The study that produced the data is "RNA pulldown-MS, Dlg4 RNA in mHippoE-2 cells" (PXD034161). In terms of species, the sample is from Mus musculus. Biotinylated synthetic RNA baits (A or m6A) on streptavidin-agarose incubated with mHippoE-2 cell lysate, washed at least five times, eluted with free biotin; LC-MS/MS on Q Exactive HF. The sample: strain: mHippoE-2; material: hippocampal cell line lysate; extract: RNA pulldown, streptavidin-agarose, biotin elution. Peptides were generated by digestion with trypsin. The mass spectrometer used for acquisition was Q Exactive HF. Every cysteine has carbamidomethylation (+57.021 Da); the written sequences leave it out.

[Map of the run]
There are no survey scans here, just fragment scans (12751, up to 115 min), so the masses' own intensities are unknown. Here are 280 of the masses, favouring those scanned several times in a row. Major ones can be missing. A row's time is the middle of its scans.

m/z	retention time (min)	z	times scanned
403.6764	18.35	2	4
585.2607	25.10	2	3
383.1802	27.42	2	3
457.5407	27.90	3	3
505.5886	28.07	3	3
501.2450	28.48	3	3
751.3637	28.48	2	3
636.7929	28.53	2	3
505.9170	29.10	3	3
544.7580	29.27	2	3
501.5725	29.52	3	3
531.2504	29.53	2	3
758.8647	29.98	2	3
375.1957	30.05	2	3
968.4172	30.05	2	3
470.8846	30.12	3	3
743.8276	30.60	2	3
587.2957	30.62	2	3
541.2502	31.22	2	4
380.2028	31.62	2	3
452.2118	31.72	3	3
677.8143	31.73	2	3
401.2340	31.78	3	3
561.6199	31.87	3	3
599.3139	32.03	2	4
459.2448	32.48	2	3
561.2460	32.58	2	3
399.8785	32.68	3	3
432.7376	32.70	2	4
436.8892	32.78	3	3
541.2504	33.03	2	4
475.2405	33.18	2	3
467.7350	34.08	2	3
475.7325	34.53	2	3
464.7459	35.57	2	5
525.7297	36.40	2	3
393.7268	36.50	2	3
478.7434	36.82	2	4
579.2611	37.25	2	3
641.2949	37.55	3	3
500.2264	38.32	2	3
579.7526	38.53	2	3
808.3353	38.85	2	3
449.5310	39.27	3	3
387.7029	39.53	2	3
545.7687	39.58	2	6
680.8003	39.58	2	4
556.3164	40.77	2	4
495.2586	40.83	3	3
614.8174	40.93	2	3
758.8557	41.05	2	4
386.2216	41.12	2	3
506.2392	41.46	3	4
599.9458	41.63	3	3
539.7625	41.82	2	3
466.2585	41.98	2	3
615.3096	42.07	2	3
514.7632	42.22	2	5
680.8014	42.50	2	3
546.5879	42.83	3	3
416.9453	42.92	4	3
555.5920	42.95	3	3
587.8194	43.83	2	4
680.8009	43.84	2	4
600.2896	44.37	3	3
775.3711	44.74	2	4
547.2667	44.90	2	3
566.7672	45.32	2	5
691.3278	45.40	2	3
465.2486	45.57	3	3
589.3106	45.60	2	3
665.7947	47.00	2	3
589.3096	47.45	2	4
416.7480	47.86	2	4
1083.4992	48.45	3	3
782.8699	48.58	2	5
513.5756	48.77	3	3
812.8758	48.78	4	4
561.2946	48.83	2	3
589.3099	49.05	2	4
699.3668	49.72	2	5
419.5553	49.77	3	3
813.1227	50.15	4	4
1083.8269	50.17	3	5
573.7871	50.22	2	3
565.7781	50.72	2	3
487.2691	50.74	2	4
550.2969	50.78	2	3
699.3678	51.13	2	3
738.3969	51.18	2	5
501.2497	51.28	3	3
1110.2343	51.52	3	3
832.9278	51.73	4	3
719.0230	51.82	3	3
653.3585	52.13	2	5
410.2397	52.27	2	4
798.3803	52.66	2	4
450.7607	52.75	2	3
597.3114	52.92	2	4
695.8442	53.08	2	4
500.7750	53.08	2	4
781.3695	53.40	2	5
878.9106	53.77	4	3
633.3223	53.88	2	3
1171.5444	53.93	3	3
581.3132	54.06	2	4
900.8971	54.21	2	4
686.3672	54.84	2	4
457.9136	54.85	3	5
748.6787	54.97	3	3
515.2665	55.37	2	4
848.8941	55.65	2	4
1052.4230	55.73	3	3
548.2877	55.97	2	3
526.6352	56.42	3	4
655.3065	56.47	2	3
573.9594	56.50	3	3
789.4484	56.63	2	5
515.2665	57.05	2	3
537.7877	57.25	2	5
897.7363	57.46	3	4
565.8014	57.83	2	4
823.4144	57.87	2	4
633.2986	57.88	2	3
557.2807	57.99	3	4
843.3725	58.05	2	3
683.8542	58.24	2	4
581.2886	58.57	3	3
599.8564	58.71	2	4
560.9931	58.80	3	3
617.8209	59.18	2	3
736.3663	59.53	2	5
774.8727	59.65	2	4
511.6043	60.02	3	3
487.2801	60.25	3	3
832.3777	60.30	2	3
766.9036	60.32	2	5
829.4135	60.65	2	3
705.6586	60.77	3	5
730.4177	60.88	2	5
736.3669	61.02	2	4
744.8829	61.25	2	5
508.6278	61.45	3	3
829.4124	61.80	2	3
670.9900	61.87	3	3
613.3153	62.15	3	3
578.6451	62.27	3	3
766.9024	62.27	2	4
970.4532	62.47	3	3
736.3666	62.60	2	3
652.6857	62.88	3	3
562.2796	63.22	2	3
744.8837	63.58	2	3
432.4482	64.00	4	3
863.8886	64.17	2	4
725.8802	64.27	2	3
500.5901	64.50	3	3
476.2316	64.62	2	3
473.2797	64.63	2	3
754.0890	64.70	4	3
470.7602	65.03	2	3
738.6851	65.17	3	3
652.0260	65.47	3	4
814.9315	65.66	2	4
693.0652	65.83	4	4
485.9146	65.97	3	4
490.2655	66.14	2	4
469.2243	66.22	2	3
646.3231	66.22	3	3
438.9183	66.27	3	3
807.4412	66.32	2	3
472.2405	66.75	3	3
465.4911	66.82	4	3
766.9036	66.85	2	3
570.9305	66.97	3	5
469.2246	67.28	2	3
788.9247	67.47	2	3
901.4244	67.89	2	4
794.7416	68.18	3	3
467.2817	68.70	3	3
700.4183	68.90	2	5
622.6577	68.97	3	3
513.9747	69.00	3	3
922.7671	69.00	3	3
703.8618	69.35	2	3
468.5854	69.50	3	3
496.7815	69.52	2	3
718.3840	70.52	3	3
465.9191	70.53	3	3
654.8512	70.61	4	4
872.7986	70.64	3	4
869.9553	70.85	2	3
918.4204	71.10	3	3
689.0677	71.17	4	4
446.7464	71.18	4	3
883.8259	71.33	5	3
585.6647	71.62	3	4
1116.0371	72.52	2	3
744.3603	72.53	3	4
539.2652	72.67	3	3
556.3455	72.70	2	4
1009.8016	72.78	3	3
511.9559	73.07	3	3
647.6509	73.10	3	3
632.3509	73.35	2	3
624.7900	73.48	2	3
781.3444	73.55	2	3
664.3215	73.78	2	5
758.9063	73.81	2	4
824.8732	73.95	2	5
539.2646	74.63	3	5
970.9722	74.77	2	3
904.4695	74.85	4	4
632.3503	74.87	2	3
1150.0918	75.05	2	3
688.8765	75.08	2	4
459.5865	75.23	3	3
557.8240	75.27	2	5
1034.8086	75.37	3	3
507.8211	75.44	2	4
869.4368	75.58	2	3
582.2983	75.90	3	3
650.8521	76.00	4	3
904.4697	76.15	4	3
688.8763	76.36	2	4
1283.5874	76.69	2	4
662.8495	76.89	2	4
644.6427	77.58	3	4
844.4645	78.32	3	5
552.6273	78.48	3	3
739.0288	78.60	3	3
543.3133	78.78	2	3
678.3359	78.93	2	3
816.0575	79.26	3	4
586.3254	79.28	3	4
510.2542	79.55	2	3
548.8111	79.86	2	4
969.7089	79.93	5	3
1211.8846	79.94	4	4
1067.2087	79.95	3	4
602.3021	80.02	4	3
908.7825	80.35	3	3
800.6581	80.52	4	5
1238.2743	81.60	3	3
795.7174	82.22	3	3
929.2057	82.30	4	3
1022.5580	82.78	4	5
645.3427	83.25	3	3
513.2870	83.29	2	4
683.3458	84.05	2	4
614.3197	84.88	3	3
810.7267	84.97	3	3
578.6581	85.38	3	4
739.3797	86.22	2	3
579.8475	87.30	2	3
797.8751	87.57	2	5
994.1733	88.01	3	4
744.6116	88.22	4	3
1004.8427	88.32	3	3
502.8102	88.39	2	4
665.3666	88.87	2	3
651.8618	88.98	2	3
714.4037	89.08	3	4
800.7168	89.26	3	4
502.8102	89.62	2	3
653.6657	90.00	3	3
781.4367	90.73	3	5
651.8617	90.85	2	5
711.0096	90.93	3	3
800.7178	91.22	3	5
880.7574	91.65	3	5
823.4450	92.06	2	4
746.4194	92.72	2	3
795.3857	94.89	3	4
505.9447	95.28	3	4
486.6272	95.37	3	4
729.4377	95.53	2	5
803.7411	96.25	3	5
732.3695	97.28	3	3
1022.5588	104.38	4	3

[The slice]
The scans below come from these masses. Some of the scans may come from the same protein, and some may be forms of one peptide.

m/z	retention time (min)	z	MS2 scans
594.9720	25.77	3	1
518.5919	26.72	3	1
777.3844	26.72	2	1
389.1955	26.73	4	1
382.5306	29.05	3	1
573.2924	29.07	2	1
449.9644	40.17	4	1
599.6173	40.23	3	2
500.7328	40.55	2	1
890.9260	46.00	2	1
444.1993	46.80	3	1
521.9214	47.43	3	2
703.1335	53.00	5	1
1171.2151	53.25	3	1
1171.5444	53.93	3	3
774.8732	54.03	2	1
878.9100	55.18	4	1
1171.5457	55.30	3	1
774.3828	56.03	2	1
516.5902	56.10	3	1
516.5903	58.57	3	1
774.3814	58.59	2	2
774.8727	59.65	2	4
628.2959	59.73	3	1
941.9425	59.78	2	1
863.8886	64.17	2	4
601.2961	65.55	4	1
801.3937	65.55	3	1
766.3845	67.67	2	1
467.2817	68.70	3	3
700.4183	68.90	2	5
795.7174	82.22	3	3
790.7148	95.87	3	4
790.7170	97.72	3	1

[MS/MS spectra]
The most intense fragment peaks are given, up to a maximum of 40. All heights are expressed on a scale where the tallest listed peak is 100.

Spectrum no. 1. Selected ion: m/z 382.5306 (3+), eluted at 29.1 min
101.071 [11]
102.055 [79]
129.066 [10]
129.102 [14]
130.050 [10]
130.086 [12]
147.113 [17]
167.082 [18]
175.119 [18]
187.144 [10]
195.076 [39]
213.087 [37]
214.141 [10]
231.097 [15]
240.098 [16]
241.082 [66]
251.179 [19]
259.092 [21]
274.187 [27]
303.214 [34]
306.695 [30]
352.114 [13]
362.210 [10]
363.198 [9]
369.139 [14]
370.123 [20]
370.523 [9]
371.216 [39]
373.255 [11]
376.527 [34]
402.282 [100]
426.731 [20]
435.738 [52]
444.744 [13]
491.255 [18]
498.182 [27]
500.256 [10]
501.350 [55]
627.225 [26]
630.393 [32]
What each peak is: 402.282: y3; 102.055: imm E; 241.082: b2-NH3; 501.350: y4; 435.738: y7-H2O++; 371.216: y6-H2O++; 376.527: precursor-H2O+++; 303.214: y2; 630.393: y5; 306.695: y5-H2O++; 498.182: b4-H2O; 627.225: b5-H2O; 259.092: EE internal; 370.123: b3-NH3; 251.179: y4++; 147.113: y1; 240.098: b2-H2O; 231.097: EE-CO internal; 129.102: y1-H2O; 369.139: b3-H2O; 444.744: y7++; 130.086: y1-NH3; 101.071: a1; 500.256: y8-H2O++
Peptide call: QEEEEVVRK (prob. 99%)

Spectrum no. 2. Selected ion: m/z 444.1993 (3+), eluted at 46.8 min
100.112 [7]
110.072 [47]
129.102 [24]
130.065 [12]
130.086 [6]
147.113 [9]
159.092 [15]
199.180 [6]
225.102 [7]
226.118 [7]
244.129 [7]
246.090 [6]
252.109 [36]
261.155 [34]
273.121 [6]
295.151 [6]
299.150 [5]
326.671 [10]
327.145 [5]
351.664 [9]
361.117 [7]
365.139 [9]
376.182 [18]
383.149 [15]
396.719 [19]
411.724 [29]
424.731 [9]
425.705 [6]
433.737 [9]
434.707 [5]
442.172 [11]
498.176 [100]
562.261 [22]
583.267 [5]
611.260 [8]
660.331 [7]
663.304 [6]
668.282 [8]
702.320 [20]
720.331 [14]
What each peak is: 498.176: b4; 110.072: imm H; 252.109: b2; 261.155: y2; 129.102: y1-H2O; 562.261: y4; 702.320: y6-H2O; 376.182: y3; 383.149: b3; 159.092: imm W; 720.331: y6; 147.113: y1; 365.139: b3-H2O; 351.664: y6-H2O++; 611.260: b5; 668.282: b6; 361.117: NMD internal; 244.129: y2-NH3; 273.121: y4-NH3++; 246.090: NM internal; 663.304: y5; 130.086: y1-NH3; 583.267: a5
Peptide call: HNMDIGTWDNK (prob. 99%)

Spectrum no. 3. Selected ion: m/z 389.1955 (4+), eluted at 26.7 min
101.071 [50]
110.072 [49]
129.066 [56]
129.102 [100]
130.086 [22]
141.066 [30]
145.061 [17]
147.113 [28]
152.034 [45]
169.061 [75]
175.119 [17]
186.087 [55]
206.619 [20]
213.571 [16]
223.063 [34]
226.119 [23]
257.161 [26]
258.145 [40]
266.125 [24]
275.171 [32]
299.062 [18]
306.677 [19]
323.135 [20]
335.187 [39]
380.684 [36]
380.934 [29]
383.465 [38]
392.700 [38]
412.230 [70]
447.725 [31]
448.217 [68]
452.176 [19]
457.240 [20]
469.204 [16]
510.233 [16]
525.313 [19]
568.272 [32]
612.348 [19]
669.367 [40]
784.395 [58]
What each peak is: 129.102: y1-H2O; 169.061: b2-NH3; 412.230: y3; 448.217: y8-NH3++; 784.395: y7; 186.087: b2; 101.071: imm Q; 110.072: imm H; 258.145: y2-NH3; 669.367: y6; 335.187: y6++; 392.700: y7++; 275.171: y2; 447.725: y8-H2O++; 147.113: y1; 257.161: y2-H2O; 266.125: HQ internal; 130.086: y1-NH3; 457.240: DNKV internal; 206.619: y3++; 306.677: y5++; 612.348: y5; 525.313: y4; 145.061: GS internal
Peptide call: GQDNKVQN[+0.9840]GSLHQK (prob. 99%)

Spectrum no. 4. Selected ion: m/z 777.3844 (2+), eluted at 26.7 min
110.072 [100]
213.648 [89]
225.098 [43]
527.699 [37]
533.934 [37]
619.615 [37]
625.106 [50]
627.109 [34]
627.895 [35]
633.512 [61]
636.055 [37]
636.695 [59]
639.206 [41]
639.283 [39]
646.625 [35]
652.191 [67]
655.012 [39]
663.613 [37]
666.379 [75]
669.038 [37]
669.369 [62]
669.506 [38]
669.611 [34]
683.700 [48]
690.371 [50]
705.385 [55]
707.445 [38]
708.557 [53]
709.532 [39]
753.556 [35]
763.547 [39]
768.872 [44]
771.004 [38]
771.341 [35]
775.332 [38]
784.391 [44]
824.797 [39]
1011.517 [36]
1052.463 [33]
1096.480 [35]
What each peak is: 110.072: imm H; 669.369: y6; 784.391: y7; 768.872: precursor-NH3++; 1011.517: y9
Peptide call: GQDNKVQN[+0.9840]GSLHQK (prob. 45%); or anything else (prob. 55%)

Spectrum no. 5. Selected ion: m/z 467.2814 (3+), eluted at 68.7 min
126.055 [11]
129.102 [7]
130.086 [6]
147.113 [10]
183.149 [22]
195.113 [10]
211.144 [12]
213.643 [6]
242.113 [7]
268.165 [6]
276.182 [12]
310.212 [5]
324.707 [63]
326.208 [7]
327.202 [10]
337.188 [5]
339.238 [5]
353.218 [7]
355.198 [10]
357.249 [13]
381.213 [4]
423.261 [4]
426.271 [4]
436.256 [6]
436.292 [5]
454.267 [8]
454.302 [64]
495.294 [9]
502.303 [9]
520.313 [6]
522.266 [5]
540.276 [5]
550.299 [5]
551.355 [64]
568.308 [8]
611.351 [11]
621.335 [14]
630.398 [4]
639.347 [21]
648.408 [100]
What each peak is: 648.408: y6; 454.302: y4; 551.355: y5; 324.707: y6++; 183.149: PI-CO internal; 639.347: b8; 621.335: b8-H2O; 357.249: y3; 211.144: PI internal; 276.182: y5++; 611.351: a8; 195.113: PP internal; 327.202: a4; 355.198: b4; 147.113: y1; 495.294: PIVGGA internal; 502.303: PPPPI internal; 568.308: b7; 454.267: b5; 242.113: b3; 129.102: y1-H2O; 436.256: b5-H2O; 268.165: GPI internal; 130.086: y1-NH3; 310.212: PIV internal; 550.299: b7-H2O; 339.238: y3-H2O; 436.292: y4-H2O; 337.188: b4-H2O; 426.271: a5
Peptide call: SGPIVGGALPPPPIK (prob. 99%)

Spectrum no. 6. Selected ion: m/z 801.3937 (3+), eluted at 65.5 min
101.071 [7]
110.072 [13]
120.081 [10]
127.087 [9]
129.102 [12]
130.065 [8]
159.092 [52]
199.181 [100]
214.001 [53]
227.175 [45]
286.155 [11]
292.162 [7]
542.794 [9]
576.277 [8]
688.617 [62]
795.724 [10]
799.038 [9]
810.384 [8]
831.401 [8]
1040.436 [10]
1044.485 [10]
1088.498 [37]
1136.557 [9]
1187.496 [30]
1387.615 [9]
What each peak is: 199.181: a2; 227.175: b2; 1088.498: y18++; 1187.496: y9; 110.072: imm H; 129.102: y1-H2O; 1040.436: y8; 1044.485: y17-NH3++; 795.724: precursor-NH3+++; 120.081: imm F; 542.794: b10-H2O++; 1387.615: y11; 810.384: y6; 576.277: y4
Peptide call: IIASYKHTTSIFDDFSHYEK (prob. 90%)

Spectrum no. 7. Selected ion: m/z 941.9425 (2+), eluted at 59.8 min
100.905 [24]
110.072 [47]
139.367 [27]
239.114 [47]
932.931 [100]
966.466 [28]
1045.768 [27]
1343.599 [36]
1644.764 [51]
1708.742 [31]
What each peak is: 932.931: precursor-H2O++; 1644.764: y13; 110.072: imm H; 239.114: b2; 1343.599: y10; 1708.742: b14; 966.466: y7
Peptide call: HTTSIFDDFSHYEKR (prob. 90%)

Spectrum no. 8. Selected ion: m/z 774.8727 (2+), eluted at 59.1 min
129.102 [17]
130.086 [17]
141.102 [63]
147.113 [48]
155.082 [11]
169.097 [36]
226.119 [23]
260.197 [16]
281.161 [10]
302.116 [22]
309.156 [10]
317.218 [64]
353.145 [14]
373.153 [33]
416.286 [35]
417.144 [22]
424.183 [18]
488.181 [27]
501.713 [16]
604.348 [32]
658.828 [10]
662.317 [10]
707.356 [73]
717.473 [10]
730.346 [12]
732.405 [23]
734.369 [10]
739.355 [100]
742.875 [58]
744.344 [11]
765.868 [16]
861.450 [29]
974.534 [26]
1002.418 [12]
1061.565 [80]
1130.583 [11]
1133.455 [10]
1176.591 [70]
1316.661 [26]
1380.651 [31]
What each peak is: 739.355: y14++; 1061.565: y10; 707.356: y14-CH4SO++; 1176.591: y11; 317.218: y3; 141.102: a2; 742.875: precursor-CH4SO++; 147.113: y1; 169.097: b2; 416.286: y4; 373.153: b4; 604.348: y6; 1380.651: y13; 861.450: y8; 488.181: b5; 974.534: y9; 226.119: b3; 732.405: y7; 302.116: PGM[+15.9949] internal; 417.144: PGM[+15.9949]N[+0.9840] internal; 424.183: b5-CH4SO; 130.086: y1-NH3; 129.102: y1-H2O; 765.868: precursor-H2O++; 260.197: y2; 730.346: y14-H2O++; 1002.418: b10; 155.082: PG internal; 309.156: b4-CH4SO; 1133.455: b11; 662.317: y12++
Peptide call: APGM[+15.9949]N[+0.9840]SLEQGMVGLK (prob. 99%)

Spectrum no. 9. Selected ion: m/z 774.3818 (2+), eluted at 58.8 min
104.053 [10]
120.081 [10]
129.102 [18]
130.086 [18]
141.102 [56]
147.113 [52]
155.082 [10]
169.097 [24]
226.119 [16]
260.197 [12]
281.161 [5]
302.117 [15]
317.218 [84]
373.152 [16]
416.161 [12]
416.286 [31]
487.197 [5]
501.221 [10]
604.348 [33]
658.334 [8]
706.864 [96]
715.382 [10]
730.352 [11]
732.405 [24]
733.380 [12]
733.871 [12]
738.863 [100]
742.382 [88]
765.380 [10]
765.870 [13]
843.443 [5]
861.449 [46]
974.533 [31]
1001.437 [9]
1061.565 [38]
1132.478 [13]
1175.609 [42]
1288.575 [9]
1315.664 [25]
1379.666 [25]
Against scan 8, the neutral mass is about 0.98 Da lighter. Shared peaks include scan 8's y2, y3, y4, y6, y7, y8, y9 and y10. Moved by the same mass: scan 8's b5 to 487.197, b10 to 1001.437, b11 to 1132.478, y11 to 1175.609, y13 to 1379.666.
What each peak is: 738.863: y14++; 706.864: y14-CH4SO++; 742.382: precursor-CH4SO++; 317.218: y3; 141.102: a2; 147.113: y1; 861.449: y8; 1175.609: y11; 1061.565: y10; 604.348: y6; 416.286: y4; 974.533: y9; 1315.664: y13-CH4SO; 1379.666: y13; 732.405: y7; 169.097: b2; 129.102: y1-H2O; 130.086: y1-NH3; 373.152: b4; 226.119: b3; 302.117: PGM[+15.9949] internal; 765.870: precursor-NH3++; 1132.478: b11; 260.197: y2; 416.161: PGM[+15.9949]N internal; 730.352: y14-NH3++; 715.382: y7-NH3; 765.380: precursor-H2O++; 104.053: imm M; 155.082: PG internal; 1001.437: b10; 1288.575: b13; 487.197: b5; 843.443: y8-H2O
Peptide call: APGM[+15.9949]NSLEQGMVGLK (prob. 99%)

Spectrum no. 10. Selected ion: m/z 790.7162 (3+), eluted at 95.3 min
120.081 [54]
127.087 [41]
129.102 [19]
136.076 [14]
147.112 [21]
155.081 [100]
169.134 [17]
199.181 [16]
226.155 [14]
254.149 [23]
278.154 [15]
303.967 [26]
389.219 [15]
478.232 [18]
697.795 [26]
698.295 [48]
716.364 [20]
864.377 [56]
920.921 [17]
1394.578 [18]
What each peak is: 155.081: b2; 864.377: y16++; 120.081: imm F; 127.087: a2; 697.795: y13++; 254.149: b3; 147.112: y1; 129.102: y1-H2O; 1394.578: y13; 478.232: y4; 920.921: y17++; 278.154: y2; 136.076: imm Y; 226.155: a3
Peptide call: GPVYLLFSVN[+0.9840]GSGHFCGVAEMK (prob. 80%); or anything else (prob. 20%)

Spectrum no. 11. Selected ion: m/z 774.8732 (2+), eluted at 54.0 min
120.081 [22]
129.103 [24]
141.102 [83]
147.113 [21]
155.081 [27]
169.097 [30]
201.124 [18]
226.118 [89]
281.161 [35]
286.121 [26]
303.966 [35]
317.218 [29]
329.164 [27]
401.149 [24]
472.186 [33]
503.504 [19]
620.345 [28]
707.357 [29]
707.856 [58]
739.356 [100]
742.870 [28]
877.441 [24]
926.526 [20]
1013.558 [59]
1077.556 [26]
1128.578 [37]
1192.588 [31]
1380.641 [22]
The same precursor as scan 8, but 5 min earlier. A modification may sit on another residue here, which would move the fragments between the two sites. Recurring here: that scan's b2, b3, y1, y3, y13 and y14++.
What each peak is: 739.356: y14++; 226.118: b3; 141.102: a2; 1013.558: y10-CH4SO; 472.186: b5; 1192.588: y11; 169.097: b2; 707.357: y14-CH4SO++; 317.218: y3; 620.345: y6; 742.870: precursor-CH4SO++; 155.081: PG internal; 286.121: PGM internal; 1077.556: y10; 877.441: y8; 401.149: PGMN[+0.9840] internal; 129.103: y1-H2O; 1380.641: y13; 147.113: y1; 926.526: y9-CH4SO; 201.124: SL internal
Peptide call: APGMN[+0.9840]SLEQGM[+15.9949]VGLK (prob. 99%)

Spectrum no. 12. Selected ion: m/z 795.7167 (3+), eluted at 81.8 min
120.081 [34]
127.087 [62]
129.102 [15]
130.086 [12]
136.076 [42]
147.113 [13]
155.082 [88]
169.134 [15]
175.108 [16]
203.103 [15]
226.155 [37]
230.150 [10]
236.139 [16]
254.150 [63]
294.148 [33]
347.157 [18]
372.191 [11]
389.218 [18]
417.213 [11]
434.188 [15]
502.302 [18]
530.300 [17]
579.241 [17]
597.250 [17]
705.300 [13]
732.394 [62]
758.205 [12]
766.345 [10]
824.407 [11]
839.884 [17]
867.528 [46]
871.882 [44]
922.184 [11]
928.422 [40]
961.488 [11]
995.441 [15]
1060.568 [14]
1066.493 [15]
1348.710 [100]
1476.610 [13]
What each peak is: 155.082: b2; 254.150: b3; 127.087: a2; 871.882: y16++; 136.076: imm Y; 928.422: y17++; 226.155: a3; 120.081: imm F; 294.148: y2; 389.218: a4; 502.302: a5; 839.884: y16-CH4SO++; 530.300: b5; 236.139: b3-H2O; 129.102: y1-H2O; 1066.493: y19++; 147.113: y1; 705.300: y13++; 130.086: y1-NH3; 417.213: b4; 230.150: y2-CH4SO
Peptide call: GPVYLLFSVNGSGHFCGVAEM[+15.9949]K (prob. 90%)

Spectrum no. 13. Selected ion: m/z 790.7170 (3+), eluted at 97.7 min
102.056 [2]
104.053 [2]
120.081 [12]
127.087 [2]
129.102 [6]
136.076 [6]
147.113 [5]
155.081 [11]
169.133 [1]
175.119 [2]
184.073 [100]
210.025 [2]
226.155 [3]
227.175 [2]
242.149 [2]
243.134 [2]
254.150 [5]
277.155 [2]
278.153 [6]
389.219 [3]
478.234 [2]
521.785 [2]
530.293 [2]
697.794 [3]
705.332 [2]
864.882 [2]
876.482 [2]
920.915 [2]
Against scan 12, the neutral mass is about 15.00 Da lighter. The peaks in common include scan 12's b2, b3, b5 and y1. Moved by the same mass, divided by the ion's charge: that scan's y13++ to 697.794, y17++ to 920.915.
What each peak is: 120.081: imm F; 155.081: b2; 278.153: y2; 136.076: imm Y; 129.102: y1-H2O; 254.150: b3; 147.113: y1; 697.794: y13++; 226.155: a3; 127.087: a2; 920.915: y17++; 478.234: y4; 530.293: b5; 104.053: imm M; 102.056: imm E
Peptide call: GPVYLLFSVN[+0.9840]GSGHFCGVAEMK (prob. 85%); or anything else (prob. 15%)

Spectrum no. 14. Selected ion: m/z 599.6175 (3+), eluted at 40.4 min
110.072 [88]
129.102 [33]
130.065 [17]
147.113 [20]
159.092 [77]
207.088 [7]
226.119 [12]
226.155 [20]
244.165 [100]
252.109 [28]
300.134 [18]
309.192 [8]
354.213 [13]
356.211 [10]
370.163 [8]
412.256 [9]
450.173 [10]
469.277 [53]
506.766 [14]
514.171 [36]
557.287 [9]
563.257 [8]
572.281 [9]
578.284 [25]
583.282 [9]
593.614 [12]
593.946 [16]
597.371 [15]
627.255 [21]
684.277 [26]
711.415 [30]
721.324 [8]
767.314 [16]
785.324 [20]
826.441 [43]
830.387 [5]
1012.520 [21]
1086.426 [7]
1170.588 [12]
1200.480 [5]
What each peak is: 244.165: y2; 110.072: imm H; 159.092: imm W; 469.277: y5; 826.441: y8; 514.171: b4; 129.102: y1-H2O; 711.415: y7; 252.109: b2; 684.277: b6; 578.284: precursor-CH4SO+++; 1012.520: y9; 627.255: b5; 226.155: y2-H2O; 785.324: b7; 147.113: y1; 767.314: b7-H2O; 593.946: precursor-NH3+++; 597.371: y6; 506.766: y9++; 354.213: KGPA internal; 1170.588: y11; 593.614: precursor-H2O+++; 226.119: GPA internal; 450.173: b4-CH4SO; 356.211: y7++; 412.256: y4; 557.287: y10++; 563.257: b5-CH4SO; 721.324: b7-CH4SO; 1086.426: b9; 830.387: y15++; 1200.480: b10
Peptide call: HNM[+15.9949]DIGTWDNKGPAPK (prob. 99%)

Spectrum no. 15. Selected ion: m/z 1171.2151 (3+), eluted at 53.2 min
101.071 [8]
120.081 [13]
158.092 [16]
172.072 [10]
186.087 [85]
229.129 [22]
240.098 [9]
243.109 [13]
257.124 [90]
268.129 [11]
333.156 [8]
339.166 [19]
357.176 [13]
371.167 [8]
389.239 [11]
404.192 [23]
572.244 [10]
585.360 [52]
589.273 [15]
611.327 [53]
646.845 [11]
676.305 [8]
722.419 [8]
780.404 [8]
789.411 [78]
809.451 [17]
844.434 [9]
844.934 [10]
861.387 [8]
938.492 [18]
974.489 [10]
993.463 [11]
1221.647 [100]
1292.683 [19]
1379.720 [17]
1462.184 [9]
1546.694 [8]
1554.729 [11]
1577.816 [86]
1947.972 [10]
What each peak is: 1221.647: y11; 257.124: b3; 1577.816: y15; 186.087: b2; 789.411: y15++; 611.327: y11++; 585.360: y5; 404.192: b4; 229.129: a3; 1292.683: y12; 938.492: y8; 1379.720: y13; 809.451: y7; 158.092: a2; 589.273: b6; 120.081: imm F; 357.176: PTSA internal; 243.109: GAN internal; 646.845: y12++; 1554.729: y32++; 389.239: y3; 1947.972: y19; 844.934: y16-NH3++; 572.244: b6-NH3; 974.489: y19++; 172.072: GN internal; 1462.184: y30++; 844.434: y16-H2O++; 240.098: b3-NH3; 371.167: GNAQ internal; 722.419: y6; 676.305: b7; 780.404: y15-H2O++; 101.071: imm Q; 333.156: FGQ internal; 861.387: b10
Peptide call: NAAFGQSGGANSDSNSVGNAQPTSAPSVESHPVLEK (prob. 90%)

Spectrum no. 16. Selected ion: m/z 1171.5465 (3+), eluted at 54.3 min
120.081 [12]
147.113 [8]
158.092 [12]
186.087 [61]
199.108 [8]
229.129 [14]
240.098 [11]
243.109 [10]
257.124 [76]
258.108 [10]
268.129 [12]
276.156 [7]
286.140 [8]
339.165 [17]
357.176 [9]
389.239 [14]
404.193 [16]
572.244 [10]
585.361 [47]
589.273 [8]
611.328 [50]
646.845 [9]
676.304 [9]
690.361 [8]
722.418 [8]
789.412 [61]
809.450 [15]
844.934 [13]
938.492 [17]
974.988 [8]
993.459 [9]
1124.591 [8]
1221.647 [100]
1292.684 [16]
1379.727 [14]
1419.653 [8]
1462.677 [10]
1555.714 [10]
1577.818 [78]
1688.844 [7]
What each peak is: 1221.647: y11; 1577.818: y15; 257.124: b3; 789.412: y15++; 186.087: b2; 611.328: y11++; 585.361: y5; 938.492: y8; 1292.684: y12; 404.193: b4; 809.450: y7; 1379.727: y13; 229.129: a3; 389.239: y3; 844.934: y16-NH3++; 158.092: a2; 120.081: imm F; 268.129: PTS-H2O internal; 240.098: b3-NH3; 572.244: b6-NH3; 1462.677: y30++; 243.109: GAN internal; 646.845: y12++; 357.176: PTSA internal; 676.304: b7; 974.988: y19++; 722.418: y6; 690.361: y13++; 589.273: b6; 147.113: y1; 1124.591: y10; 199.108: PT internal; 286.140: PTS internal; 276.156: y2; 1688.844: y16-NH3
Peptide call: NAAFGQSGGANSDSNSVGN[+0.9840]AQPTSAPSVESHPVLEK (prob. 45%); or NAAFGQSGGANSDSNSVGNAQ[+0.9840]PTSAPSVESHPVLEK (prob. 20%); or NAAFGQSGGANSDSN[+0.9840]SVGNAQPTSAPSVESHPVLEK (prob. 10%); or NAAFGQSGGAN[+0.9840]SDSNSVGNAQPTSAPSVESHPVLEK (prob. 10%)
Positional isomers that this scan does not fully resolve.

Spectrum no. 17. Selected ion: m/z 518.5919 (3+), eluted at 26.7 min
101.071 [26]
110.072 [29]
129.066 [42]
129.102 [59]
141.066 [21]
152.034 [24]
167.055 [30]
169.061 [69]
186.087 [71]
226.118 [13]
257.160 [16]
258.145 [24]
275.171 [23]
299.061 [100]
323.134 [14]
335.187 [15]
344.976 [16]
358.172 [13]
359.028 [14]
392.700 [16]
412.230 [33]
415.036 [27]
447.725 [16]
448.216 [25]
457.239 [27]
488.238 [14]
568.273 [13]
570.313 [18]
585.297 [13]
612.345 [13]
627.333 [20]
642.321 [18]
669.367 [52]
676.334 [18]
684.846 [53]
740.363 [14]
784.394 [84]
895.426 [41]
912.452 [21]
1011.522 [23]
Same neutral mass as scan 3, in a different charge state and at about the same time. The peaks in common include scan 3's b2, y2, y3, y5, y6, y6++, y7 and y7++.
What each peak is: 784.394: y7; 186.087: b2; 169.061: b2-NH3; 129.102: y1-H2O; 684.846: y12++; 669.367: y6; 895.426: y8-NH3; 412.230: y3; 110.072: imm H; 457.239: DNKV internal; 101.071: imm Q; 448.216: y8-NH3++; 258.145: y2-NH3; 1011.522: y9; 275.171: y2; 912.452: y8; 627.333: y11++; 676.334: y12-NH3++; 642.321: b6; 570.313: y10++; 392.700: y7++; 257.160: y2-H2O; 447.725: y8-H2O++; 335.187: y6++; 740.363: y13-NH3++; 612.345: y5; 358.172: DNK internal
Peptide call: GQDNKVQN[+0.9840]GSLHQK (prob. 99%)

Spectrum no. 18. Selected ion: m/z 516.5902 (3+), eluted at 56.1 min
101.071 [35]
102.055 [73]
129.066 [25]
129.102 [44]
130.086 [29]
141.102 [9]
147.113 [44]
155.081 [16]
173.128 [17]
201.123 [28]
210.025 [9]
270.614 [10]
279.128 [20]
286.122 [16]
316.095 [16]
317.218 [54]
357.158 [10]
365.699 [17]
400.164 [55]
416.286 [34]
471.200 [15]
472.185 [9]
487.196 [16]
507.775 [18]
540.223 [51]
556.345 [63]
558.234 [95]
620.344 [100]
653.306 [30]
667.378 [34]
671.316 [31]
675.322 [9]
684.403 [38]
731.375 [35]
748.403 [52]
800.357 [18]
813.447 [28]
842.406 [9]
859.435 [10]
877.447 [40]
The same neutral mass as scan 9, at another charge, but 3 min earlier. A modification may sit on another residue here, which would move the fragments between the two sites. Recurring here: scan 9's y1, y3 and y4.
What each peak is: 620.344: y6; 558.234: b6; 102.055: imm E; 556.345: y6-CH4SO; 400.164: PGMN internal; 317.218: y3; 748.403: y7; 540.223: b6-H2O; 129.102: y1-H2O; 147.113: y1; 877.447: y8; 684.403: y7-CH4SO; 101.071: imm Q; 731.375: y7-NH3; 416.286: y4; 671.316: b7; 653.306: b7-H2O; 130.086: y1-NH3; 813.447: y8-CH4SO; 201.123: SL internal; 800.357: b8; 173.128: SL-CO internal; 487.196: PGMNS internal; 155.081: PG internal; 286.122: PGM internal; 471.200: b5; 357.158: b4; 859.435: y8-H2O; 141.102: a2
Peptide call: APGMNSLEQGM[+15.9949]VGLK (prob. 98%)

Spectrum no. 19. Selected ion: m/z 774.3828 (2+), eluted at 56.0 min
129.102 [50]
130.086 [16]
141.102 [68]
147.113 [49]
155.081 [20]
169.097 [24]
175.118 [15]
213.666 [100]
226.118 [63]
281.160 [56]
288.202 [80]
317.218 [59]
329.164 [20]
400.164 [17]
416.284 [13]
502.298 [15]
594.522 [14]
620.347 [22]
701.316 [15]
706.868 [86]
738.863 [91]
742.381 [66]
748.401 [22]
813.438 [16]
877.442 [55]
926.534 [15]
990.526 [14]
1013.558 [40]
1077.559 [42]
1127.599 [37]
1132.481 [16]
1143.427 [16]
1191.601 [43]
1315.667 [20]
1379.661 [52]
The same precursor as scan 9, but 3 min earlier. A modification may sit on another residue here, which would move the fragments between the two sites. Recurring here: scan 9's b2, b3, b11, y1, y3, y4, y13 and y14++.
What each peak is: 738.863: y14++; 706.868: y14-CH4SO++; 141.102: a2; 742.381: precursor-CH4SO++; 226.118: b3; 317.218: y3; 877.442: y8; 1379.661: y13; 129.102: y1-H2O; 147.113: y1; 1191.601: y11; 1077.559: y10; 1013.558: y10-CH4SO; 1127.599: y11-CH4SO; 169.097: b2; 620.347: y6; 748.401: y7; 1315.667: y13-CH4SO; 155.081: PG internal; 400.164: PGMN internal; 130.086: y1-NH3; 1132.481: b11; 926.534: y9-CH4SO; 990.526: y9; 416.284: y4
Peptide call: APGMNSLEQGM[+15.9949]VGLK (prob. 99%)

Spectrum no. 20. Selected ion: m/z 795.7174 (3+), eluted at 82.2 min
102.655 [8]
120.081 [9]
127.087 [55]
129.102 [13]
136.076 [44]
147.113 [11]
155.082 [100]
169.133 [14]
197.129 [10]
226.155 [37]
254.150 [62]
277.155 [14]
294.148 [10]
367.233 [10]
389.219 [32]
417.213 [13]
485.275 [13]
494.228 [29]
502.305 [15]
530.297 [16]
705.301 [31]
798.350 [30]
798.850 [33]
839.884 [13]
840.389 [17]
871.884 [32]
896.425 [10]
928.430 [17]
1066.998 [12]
Same precursor as scan 12 and at about the same time. Recurring here: scan 12's b3, b4, b5, y1, y2, y13++, y16++ and y17++.
What each peak is: 155.082: b2; 254.150: b3; 127.087: a2; 136.076: imm Y; 226.155: a3; 798.850: y15++ isotope; 389.219: a4; 871.884: y16++; 705.301: y13++; 798.350: y15++; 494.228: y4; 840.389: y16-CH4SO++ isotope; 928.430: y17++; 530.297: b5; 502.305: a5; 169.133: PV-CO internal; 277.155: YL internal; 417.213: b4; 839.884: y16-CH4SO++; 129.102: y1-H2O; 147.113: y1; 197.129: PV internal; 896.425: y17-CH4SO++; 294.148: y2; 120.081: imm F
Peptide call: GPVYLLFSVNGSGHFCGVAEM[+15.9949]K (prob. 90%)

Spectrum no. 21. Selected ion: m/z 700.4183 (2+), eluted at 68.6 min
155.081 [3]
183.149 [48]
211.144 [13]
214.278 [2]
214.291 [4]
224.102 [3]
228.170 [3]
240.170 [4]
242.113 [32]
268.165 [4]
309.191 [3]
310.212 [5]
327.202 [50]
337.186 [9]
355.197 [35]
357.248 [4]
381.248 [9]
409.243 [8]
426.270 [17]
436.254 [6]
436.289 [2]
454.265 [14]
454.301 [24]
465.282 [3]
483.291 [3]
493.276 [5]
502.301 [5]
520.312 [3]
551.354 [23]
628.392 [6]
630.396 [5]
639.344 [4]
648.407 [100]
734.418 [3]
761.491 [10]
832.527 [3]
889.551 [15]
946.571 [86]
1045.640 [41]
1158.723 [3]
Same neutral mass as scan 5, in a different charge state and at about the same time. Recurring here: scan 5's b3, b4, b5, b8, y3, y4, y5 and y6.
What each peak is: 648.407: y6; 946.571: y10; 327.202: a4; 183.149: PI-CO internal; 1045.640: y11; 355.197: b4; 242.113: b3; 454.301: y4; 551.354: y5; 426.270: a5; 889.551: y9; 454.265: b5; 211.144: PI internal; 761.491: y7; 337.186: b4-H2O; 381.248: y7++; 436.254: b5-H2O; 628.392: y13++; 493.276: b6-H2O; 502.301: PPPPI internal; 310.212: PIV internal; 268.165: GPI internal; 639.344: b8; 357.248: y3; 832.527: y8; 1158.723: y12; 224.102: b3-H2O; 734.418: b9-H2O; 155.081: GP internal; 436.289: y4-H2O
Peptide call: SGPIVGGALPPPPIK (prob. 99%)

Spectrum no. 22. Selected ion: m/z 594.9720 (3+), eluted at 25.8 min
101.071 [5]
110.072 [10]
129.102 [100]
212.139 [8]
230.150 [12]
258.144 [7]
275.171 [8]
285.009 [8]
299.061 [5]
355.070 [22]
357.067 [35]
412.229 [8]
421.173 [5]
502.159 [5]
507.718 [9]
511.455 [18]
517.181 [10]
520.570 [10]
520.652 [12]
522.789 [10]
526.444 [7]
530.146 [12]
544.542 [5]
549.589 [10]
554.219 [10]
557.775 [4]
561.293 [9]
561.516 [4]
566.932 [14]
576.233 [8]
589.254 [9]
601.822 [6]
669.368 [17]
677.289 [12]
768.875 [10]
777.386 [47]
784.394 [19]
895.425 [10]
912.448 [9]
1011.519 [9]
Compared with scan 17, this peptide measures about 229.14 Da heavier. The peaks in common include that scan's y2, y3, y6, y7, y8 and y9.
What each peak is: 129.102: y1-H2O; 777.386: y14++; 784.394: y7; 669.368: y6; 230.150: b2; 110.072: imm H; 768.875: y14-NH3++; 895.425: y8-NH3; 912.448: y8; 1011.519: y9; 561.293: y15+++; 275.171: y2; 212.139: b2-H2O; 412.229: y3; 258.144: y2-NH3; 101.071: imm Q; 557.775: b10++
Peptide call: TKGQDNKVQN[+0.9840]GSLHQK (prob. 90%)

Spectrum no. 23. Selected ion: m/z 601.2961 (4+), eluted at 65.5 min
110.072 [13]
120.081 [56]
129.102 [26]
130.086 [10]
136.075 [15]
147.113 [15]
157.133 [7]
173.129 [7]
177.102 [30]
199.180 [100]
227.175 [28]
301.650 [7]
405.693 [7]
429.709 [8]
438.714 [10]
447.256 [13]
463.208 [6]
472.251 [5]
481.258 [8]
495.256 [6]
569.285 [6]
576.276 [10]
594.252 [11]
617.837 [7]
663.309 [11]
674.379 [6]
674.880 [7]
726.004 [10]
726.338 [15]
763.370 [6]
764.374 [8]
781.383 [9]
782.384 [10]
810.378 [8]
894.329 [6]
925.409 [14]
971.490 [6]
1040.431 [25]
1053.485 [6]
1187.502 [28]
Same neutral mass as scan 6, in a different charge state and at about the same time. Shared peaks include scan 6's b2, y4, y6, y8 and y9.
What each peak is: 199.180: a2; 120.081: imm F; 1187.502: y9; 227.175: b2; 129.102: y1-H2O; 1040.431: y8; 136.075: imm Y; 726.338: y18+++ isotope; 147.113: y1; 925.409: y7; 110.072: imm H; 663.309: y5; 594.252: y9++; 576.276: y4; 130.086: y1-NH3; 726.004: y18+++; 810.378: y6; 405.693: y6++; 463.208: y7++
Peptide call: IIASYKHTTSIFDDFSHYEK (prob. 90%)

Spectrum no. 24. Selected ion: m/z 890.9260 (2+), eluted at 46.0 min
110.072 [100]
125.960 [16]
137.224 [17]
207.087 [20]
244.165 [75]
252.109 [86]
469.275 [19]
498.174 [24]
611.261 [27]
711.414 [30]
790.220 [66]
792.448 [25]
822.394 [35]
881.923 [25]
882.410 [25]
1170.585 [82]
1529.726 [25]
Compared with scan 14, the neutral mass is about 15.99 Da lighter. Shared peaks include that scan's b2, y2, y5, y7 and y11. Shifted by that mass, divided by the ion's charge: that scan's b4 to 498.174, b5 to 611.261, y15++ to 822.394.
What each peak is: 110.072: imm H; 252.109: b2; 1170.585: y11; 244.165: y2; 822.394: y15++; 711.414: y7; 611.261: b5; 1529.726: y14; 881.923: precursor-H2O++; 882.410: precursor-NH3++; 498.174: b4; 469.275: y5
Peptide call: HNMDIGTWDNKGPAPK (prob. 90%)

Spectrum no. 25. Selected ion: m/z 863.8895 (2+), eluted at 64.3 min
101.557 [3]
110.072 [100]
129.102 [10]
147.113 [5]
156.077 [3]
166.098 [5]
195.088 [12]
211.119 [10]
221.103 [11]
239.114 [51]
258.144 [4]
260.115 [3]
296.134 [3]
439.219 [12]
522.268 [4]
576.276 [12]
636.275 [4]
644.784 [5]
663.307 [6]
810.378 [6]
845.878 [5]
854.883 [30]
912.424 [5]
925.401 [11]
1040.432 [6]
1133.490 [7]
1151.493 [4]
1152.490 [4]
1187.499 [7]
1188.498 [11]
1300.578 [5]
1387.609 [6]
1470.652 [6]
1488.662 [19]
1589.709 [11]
Against scan 7, the neutral mass is about 156.11 Da lighter. The peaks in common include that scan's b2. Shifted by that mass: that scan's y7 to 810.378 (y6 here), y10 to 1187.499 (y9 here), y13 to 1488.662 (y12 here).
What each peak is: 110.072: imm H; 239.114: b2; 854.883: precursor-H2O++; 1488.662: y12; 576.276: y4; 439.219: y3; 925.401: y7; 221.103: b2-H2O; 1589.709: y13; 129.102: y1-H2O; 211.119: a2; 1133.490: b10-H2O; 1187.499: y9; 1470.652: y12-H2O; 663.307: y5; 810.378: y6; 1040.432: y8; 1387.609: y11; 644.784: b11++; 147.113: y1; 1300.578: y10; 258.144: y2-H2O; 1151.493: b10; 1152.490: b10 isotope; 522.268: b5-H2O
Peptide call: HTTSIFDDFSHYEK (prob. 99%)

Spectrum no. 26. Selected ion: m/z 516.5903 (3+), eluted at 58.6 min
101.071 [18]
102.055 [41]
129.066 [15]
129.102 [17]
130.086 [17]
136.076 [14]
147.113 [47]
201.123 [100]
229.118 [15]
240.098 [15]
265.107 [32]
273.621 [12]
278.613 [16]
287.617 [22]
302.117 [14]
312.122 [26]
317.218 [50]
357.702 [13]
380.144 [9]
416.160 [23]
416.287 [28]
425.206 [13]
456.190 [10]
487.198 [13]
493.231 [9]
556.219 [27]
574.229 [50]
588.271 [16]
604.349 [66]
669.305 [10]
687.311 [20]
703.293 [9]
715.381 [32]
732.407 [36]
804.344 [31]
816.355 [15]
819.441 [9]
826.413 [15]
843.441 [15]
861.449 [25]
The same neutral mass as scan 9, at another charge and at about the same time. Shared peaks include that scan's b5, y1, y3, y4, y6, y7 and y8.
What each peak is: 201.123: SL internal; 604.349: y6; 317.218: y3; 574.229: b6; 147.113: y1; 102.055: imm E; 732.407: y7; 715.381: y7-NH3; 416.287: y4; 556.219: b6-H2O; 861.449: y8; 416.160: PGM[+15.9949]N internal; 687.311: b7; 101.071: imm Q; 130.086: y1-NH3; 129.102: y1-H2O; 816.355: b8; 843.441: y8-H2O; 302.117: PGM[+15.9949] internal; 487.198: b5; 669.305: b7-H2O
Peptide call: APGM[+15.9949]NSLEQGMVGLK (prob. 98%)

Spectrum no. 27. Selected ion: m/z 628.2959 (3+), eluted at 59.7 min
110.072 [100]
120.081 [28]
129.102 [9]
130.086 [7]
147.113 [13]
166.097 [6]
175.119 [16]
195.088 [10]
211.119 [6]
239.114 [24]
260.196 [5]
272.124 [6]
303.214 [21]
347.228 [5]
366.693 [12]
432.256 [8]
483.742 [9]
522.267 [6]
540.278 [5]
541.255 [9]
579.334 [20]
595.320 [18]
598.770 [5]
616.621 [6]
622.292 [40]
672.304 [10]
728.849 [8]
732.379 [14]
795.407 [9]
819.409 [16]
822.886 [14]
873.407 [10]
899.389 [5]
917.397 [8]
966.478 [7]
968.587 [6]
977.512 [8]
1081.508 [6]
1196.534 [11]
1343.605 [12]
The same neutral mass as scan 7, in a different charge state and at about the same time. Shared peaks include scan 7's b2, y7 and y10.
What each peak is: 110.072: imm H; 622.292: precursor-H2O+++; 120.081: imm F; 239.114: b2; 303.214: y2; 595.320: y4; 819.409: y6; 175.119: y1; 732.379: y5; 822.886: y13++; 1343.605: y10; 366.693: y5++; 1196.534: y9; 873.407: y14++; 672.304: y10++; 483.742: y7++; 541.255: y8++; 728.849: y11++; 917.397: b8; 432.256: y3; 966.478: y7; 211.119: a2; 1081.508: y8; 522.267: b5-H2O; 598.770: y9++; 899.389: b8-H2O; 540.278: b5
Peptide call: HTTSIFDDFSHYEKR (prob. 99%)

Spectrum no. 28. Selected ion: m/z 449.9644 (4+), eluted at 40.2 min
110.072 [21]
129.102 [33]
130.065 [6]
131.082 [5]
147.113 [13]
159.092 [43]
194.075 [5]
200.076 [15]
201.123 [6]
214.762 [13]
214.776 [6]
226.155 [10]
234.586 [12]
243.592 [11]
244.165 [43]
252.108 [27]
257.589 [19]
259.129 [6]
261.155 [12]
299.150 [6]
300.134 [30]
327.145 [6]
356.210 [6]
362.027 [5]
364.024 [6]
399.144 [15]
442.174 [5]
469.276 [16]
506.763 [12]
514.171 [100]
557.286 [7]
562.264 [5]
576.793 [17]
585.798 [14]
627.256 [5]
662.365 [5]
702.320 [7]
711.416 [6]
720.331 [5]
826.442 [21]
Same neutral mass as scan 14, in a different charge state and at about the same time. Recurring here: that scan's y1, y2, y5, y7, y7++, y8, y9++ and y10++.
What each peak is: 514.171: b4; 159.092: imm W; 244.165: y2; 129.102: y1-H2O; 252.108: b2; 110.072: imm H; 826.442: y8; 257.589: b4++; 576.793: y11-H2O++; 469.276: y5; 399.144: b3; 200.076: b3++; 585.798: y11++; 147.113: y1; 506.763: y9++; 226.155: y2-H2O; 557.286: y10++; 356.210: y7++; 711.416: y7; 627.256: b5
Peptide call: HNM[+15.9949]DIGTWDNKGPAPK (prob. 99%)

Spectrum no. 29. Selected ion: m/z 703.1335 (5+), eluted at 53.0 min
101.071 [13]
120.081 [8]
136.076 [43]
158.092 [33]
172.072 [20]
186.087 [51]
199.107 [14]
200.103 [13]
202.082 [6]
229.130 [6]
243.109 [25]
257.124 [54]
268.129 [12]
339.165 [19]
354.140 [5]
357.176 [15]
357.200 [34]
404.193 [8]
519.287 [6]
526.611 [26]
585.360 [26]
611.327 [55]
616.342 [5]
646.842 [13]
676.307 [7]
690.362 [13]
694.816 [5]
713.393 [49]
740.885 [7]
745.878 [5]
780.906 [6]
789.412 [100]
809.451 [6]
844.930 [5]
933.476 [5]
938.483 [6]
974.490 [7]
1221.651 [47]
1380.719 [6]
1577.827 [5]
The same neutral mass as scan 15, at another charge and at about the same time. Recurring here: that scan's y5, y7, y11, y11++, y12++, y15, y15++ and y19++.
What each peak is: 789.412: y15++; 611.327: y11++; 257.124: b3; 186.087: b2; 1221.651: y11; 158.092: a2; 526.611: y15+++; 585.360: y5; 243.109: GAN internal; 172.072: GN internal; 357.176: PTSA internal; 199.107: PT internal; 646.842: y12++; 101.071: imm Q; 690.362: y13++; 200.103: AQ internal; 404.193: b4; 120.081: imm F; 974.490: y19++; 740.885: y14++; 676.307: b7; 229.130: a3; 519.287: y9++; 809.451: y7; 202.082: NS internal; 780.906: y15-NH3++; 844.930: y16-NH3++; 354.140: ESH internal; 1577.827: y15
Peptide call: NAAFGQSGGANSDSNSVGNAQPTSAPSVESHPVLEK (prob. 90%)

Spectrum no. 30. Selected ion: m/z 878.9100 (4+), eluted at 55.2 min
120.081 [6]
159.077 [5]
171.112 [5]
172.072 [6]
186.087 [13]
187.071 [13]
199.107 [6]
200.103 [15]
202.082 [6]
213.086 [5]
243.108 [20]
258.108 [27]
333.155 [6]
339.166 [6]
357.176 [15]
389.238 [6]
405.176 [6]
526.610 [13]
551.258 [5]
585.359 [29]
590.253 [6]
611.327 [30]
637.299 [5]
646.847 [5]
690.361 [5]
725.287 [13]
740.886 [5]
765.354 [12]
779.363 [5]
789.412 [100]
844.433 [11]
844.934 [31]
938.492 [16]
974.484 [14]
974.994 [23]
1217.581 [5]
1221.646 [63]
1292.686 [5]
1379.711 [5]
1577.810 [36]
Relative to scan 29, this peptide measures about 0.98 Da heavier. Shared peaks include scan 29's y11++, y12++, y13++, y14++, y15, y15++, y15+++ and y19++. Moved by the same mass: scan 29's b2 to 187.071, b3 to 258.108, b4 to 405.176.
What each peak is: 789.412: y15++; 1221.646: y11; 1577.810: y15; 844.934: y16-NH3++; 611.327: y11++; 585.359: y5; 258.108: b3; 974.994: y19++ isotope; 243.108: GAN internal; 938.492: y8; 357.176: PTSA internal; 200.103: AQ internal; 974.484: y19++; 187.071: b2; 526.610: y15+++; 186.087: GQ internal; 844.433: y16-H2O++; 202.082: NS internal; 389.238: y3; 590.253: b6; 172.072: GN internal; 333.155: FGQ internal; 199.107: PT internal; 120.081: imm F; 405.176: b4; 1292.686: y12; 690.361: y13++; 159.077: a2; 171.112: PT-CO internal; 646.847: y12++; 740.886: y14++; 1379.711: y13
Peptide call: N[+0.9840]AAFGQSGGANSDSNSVGNAQPTSAPSVESHPVLEK (prob. 85%); or anything else (prob. 15%)

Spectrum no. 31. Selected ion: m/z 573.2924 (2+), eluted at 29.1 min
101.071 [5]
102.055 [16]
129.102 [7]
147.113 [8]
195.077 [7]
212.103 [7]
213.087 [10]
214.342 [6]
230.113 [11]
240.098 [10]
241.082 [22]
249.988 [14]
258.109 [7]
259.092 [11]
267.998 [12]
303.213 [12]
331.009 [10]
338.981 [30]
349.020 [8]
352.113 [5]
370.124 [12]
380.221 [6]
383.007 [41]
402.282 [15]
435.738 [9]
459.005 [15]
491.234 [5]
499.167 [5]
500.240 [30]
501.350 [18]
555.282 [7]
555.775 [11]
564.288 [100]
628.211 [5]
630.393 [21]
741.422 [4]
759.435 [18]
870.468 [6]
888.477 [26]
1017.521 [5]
The same neutral mass as scan 1, in a different charge state and at about the same time. The peaks in common include that scan's y1, y2, y3, y4 and y5.
What each peak is: 564.288: precursor-H2O++; 500.240: b8++; 888.477: y7; 241.082: b2-NH3; 630.393: y5; 501.350: y4; 759.435: y6; 102.055: imm E; 402.282: y3; 370.124: b3-NH3; 303.213: y2; 259.092: EE internal; 230.113: a2; 240.098: b2-H2O; 435.738: y7-H2O++; 147.113: y1; 258.109: b2; 129.102: y1-H2O; 870.468: y7-H2O; 380.221: y6++; 101.071: a1; 1017.521: y8; 491.234: b8-H2O++; 628.211: b5-NH3; 499.167: b4-NH3; 741.422: y6-H2O
Peptide call: QEEEEVVRK (prob. 99%)

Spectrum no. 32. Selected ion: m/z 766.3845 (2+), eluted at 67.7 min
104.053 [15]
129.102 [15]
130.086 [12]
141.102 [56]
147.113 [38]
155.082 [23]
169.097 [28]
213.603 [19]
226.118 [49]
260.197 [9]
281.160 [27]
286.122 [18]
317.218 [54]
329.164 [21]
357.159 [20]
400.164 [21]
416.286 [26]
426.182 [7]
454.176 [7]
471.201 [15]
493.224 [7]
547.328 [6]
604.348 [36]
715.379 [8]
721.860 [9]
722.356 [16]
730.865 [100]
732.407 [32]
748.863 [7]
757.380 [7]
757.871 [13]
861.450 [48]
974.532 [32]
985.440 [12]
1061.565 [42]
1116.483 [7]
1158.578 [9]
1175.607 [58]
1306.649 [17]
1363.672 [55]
Against scan 18, the neutral mass is about 15.99 Da lighter. Shared peaks include scan 18's b4, b5, y1, y3 and y4. Moved by the same mass: scan 18's y6 to 604.348, y7 to 732.407, y8 to 861.450.
What each peak is: 730.865: y14++; 1175.607: y11; 141.102: a2; 1363.672: y13; 317.218: y3; 226.118: b3; 861.450: y8; 1061.565: y10; 147.113: y1; 604.348: y6; 974.532: y9; 732.407: y7; 169.097: b2; 416.286: y4; 155.082: PG internal; 329.164: a4; 400.164: PGMN internal; 357.159: b4; 286.122: PGM internal; 1306.649: y12; 722.356: y14-NH3++; 471.201: b5; 104.053: imm M; 129.102: y1-H2O; 757.871: precursor-NH3++; 130.086: y1-NH3; 985.440: b10; 721.860: y14-H2O++; 260.197: y2; 1158.578: y11-NH3; 715.379: y7-NH3; 1116.483: b11; 757.380: precursor-H2O++; 454.176: b5-NH3; 547.328: y5
Peptide call: APGMNSLEQGMVGLK (prob. 99%)

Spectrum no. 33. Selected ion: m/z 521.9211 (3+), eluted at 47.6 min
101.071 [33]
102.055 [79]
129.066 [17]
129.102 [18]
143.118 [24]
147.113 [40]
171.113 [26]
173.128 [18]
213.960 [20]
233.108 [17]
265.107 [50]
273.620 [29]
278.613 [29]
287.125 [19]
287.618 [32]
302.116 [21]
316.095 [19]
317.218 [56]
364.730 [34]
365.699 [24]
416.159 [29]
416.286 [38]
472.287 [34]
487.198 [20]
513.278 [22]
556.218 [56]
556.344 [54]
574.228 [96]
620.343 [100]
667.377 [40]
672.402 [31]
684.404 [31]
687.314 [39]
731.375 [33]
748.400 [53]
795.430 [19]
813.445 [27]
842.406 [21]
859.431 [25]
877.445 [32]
Relative to scan 19, the neutral mass is about 15.99 Da heavier. Shared peaks include scan 19's y1, y3, y4, y6, y7 and y8.
What each peak is: 620.343: y6; 574.228: b6; 102.055: imm E; 317.218: y3; 556.218: b6-H2O; 556.344: y6-CH4SO; 748.400: y7; 147.113: y1; 687.314: b7; 416.286: y4; 101.071: imm Q; 731.375: y7-NH3; 877.445: y8; 684.404: y7-CH4SO; 416.159: PGM[+15.9949]N internal; 813.445: y8-CH4SO; 171.113: GL internal; 859.431: y8-H2O; 143.118: GL-CO internal; 302.116: PGM[+15.9949] internal; 487.198: b5; 129.102: y1-H2O
Peptide call: APGM[+15.9949]NSLEQGM[+15.9949]VGLK (prob. 98%)

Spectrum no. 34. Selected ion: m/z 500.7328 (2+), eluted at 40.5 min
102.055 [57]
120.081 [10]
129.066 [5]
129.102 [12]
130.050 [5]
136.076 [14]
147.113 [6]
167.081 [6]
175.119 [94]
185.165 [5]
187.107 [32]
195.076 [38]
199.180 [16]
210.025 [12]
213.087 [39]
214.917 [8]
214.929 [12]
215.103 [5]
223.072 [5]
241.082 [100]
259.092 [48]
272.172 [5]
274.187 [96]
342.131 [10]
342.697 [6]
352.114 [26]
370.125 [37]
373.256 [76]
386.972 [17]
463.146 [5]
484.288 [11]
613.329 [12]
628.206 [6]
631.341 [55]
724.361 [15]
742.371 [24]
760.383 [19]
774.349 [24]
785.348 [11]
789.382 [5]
What each peak is: 241.082: b2; 274.187: y2; 175.119: y1; 373.256: y3; 102.055: imm E; 631.341: y5; 259.092: EE internal; 213.087: a2; 370.125: b3; 352.114: b3-H2O; 742.371: y6-H2O; 760.383: y6; 613.329: y5-H2O; 484.288: y4-H2O; 342.131: a3; 628.206: b5; 223.072: b2-H2O
Peptide call: [-17.0265]-QEEEEVVR (prob. 99%)

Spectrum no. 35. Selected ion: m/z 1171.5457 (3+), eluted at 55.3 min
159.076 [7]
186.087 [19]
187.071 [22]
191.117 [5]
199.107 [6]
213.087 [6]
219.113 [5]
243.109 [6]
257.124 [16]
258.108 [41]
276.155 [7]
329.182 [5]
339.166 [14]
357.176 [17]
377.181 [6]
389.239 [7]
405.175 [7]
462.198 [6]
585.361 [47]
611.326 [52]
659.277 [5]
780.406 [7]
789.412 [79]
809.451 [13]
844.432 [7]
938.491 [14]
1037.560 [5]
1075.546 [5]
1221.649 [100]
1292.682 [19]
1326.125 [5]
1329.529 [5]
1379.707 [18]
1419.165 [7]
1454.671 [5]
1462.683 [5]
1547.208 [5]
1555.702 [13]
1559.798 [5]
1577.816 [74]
The same neutral mass as scan 30, in a different charge state and at about the same time. Recurring here: that scan's y5, y8, y11, y11++, y12, y13, y15 and y15++.
What each peak is: 1221.649: y11; 789.412: y15++; 1577.816: y15; 611.326: y11++; 585.361: y5; 258.108: b3; 187.071: b2; 1292.682: y12; 186.087: GQ internal; 1379.707: y13; 357.176: PTSA internal; 938.491: y8; 809.451: y7; 276.155: y2; 159.076: a2; 405.175: b4; 780.406: y15-H2O++; 389.239: y3; 844.432: y16-H2O++; 243.109: GAN internal; 377.181: a4; 199.107: PT internal; 462.198: b5; 1037.560: y9; 659.277: b7-H2O; 191.117: AF-CO internal; 1559.798: y15-H2O; 1326.125: y26++; 219.113: AF internal
Peptide call: N[+0.9840]AAFGQSGGANSDSNSVGNAQPTSAPSVESHPVLEK (prob. 70%); or anything else (prob. 30%)

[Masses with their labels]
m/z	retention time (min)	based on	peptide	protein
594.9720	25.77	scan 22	TKGQDNKVQN[+0.9840]GSLHQK	Ythdf1
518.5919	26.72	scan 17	GQDNKVQN[+0.9840]GSLHQK	Ythdf1
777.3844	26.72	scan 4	GQDNKVQN[+0.9840]GSLHQK (only a guess)	Ythdf1, if the peptide is right
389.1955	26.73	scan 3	GQDNKVQN[+0.9840]GSLHQK	Ythdf1
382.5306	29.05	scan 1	QEEEEVVRK	Ythdf1
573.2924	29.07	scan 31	QEEEEVVRK	Ythdf1
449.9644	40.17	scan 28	HNM[+15.9949]DIGTWDNKGPAPK	Ythdf1
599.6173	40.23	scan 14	HNM[+15.9949]DIGTWDNKGPAPK	Ythdf1
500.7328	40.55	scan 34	[-17.0265]-QEEEEVVR	Ythdf1
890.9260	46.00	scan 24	HNMDIGTWDNKGPAPK	Ythdf1
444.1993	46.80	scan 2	HNMDIGTWDNK	Ythdf1 (or a close relative)
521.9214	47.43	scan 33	APGM[+15.9949]NSLEQGM[+15.9949]VGLK	Ythdf1
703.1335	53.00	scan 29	NAAFGQSGGANSDSNSVGNAQPTSAPSVESHPVLEK	Ythdf1
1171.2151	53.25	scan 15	NAAFGQSGGANSDSNSVGNAQPTSAPSVESHPVLEK	Ythdf1
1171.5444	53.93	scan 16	NAAFGQSGGANSDSNSVGN[+0.9840]AQPTSAPSVESHPVLEK (site uncertain)	Ythdf1
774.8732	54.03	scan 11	APGMN[+0.9840]SLEQGM[+15.9949]VGLK	Ythdf1
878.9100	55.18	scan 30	N[+0.9840]AAFGQSGGANSDSNSVGNAQPTSAPSVESHPVLEK	Ythdf1
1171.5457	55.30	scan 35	N[+0.9840]AAFGQSGGANSDSNSVGNAQPTSAPSVESHPVLEK (uncertain)	Ythdf1, if the peptide is right
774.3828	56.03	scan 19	APGMNSLEQGM[+15.9949]VGLK	Ythdf1
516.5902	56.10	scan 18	APGMNSLEQGM[+15.9949]VGLK	Ythdf1
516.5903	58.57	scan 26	APGM[+15.9949]NSLEQGMVGLK	Ythdf1
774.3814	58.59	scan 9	APGM[+15.9949]NSLEQGMVGLK	Ythdf1
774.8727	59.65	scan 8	APGM[+15.9949]N[+0.9840]SLEQGMVGLK	Ythdf1
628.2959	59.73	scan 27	HTTSIFDDFSHYEKR	Ythdf1 (or a close relative)
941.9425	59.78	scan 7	HTTSIFDDFSHYEKR	Ythdf1 (or a close relative)
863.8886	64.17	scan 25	HTTSIFDDFSHYEK	Ythdf1 (or a close relative)
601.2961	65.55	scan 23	IIASYKHTTSIFDDFSHYEK	Ythdf1 (or a close relative)
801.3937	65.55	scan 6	IIASYKHTTSIFDDFSHYEK	Ythdf1 (or a close relative)
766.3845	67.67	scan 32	APGMNSLEQGMVGLK	Ythdf1
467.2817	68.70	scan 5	SGPIVGGALPPPPIK	Ythdf1
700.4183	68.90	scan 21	SGPIVGGALPPPPIK	Ythdf1
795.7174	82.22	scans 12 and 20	GPVYLLFSVNGSGHFCGVAEM[+15.9949]K	Ythdf1 (or a close relative)
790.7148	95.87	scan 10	GPVYLLFSVN[+0.9840]GSGHFCGVAEMK (uncertain)	Ythdf1 (or a close relative), if the peptide is right
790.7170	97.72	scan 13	GPVYLLFSVN[+0.9840]GSGHFCGVAEMK	Ythdf1 (or a close relative)

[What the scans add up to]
- Scans 1, 2, 3, 5, 6, 7, 8, 9, 11, 12, 13, 14, 15, 16, 17, 18, 19, 20, 21, 22, 23, 24, 25, 26, 27, 28, 29, 30, 31, 32, 33 and 34: 13 peptides of YTH domain-containing family protein 1 (Ythdf1, P59326). These scans cover residues 11-26, 177-191, 252-282, 335-370, 432-453 and 522-551 of its 559 residues. 5 of the peptides could also come from a close relative. Scans 4, 10 and 35 may belong here too.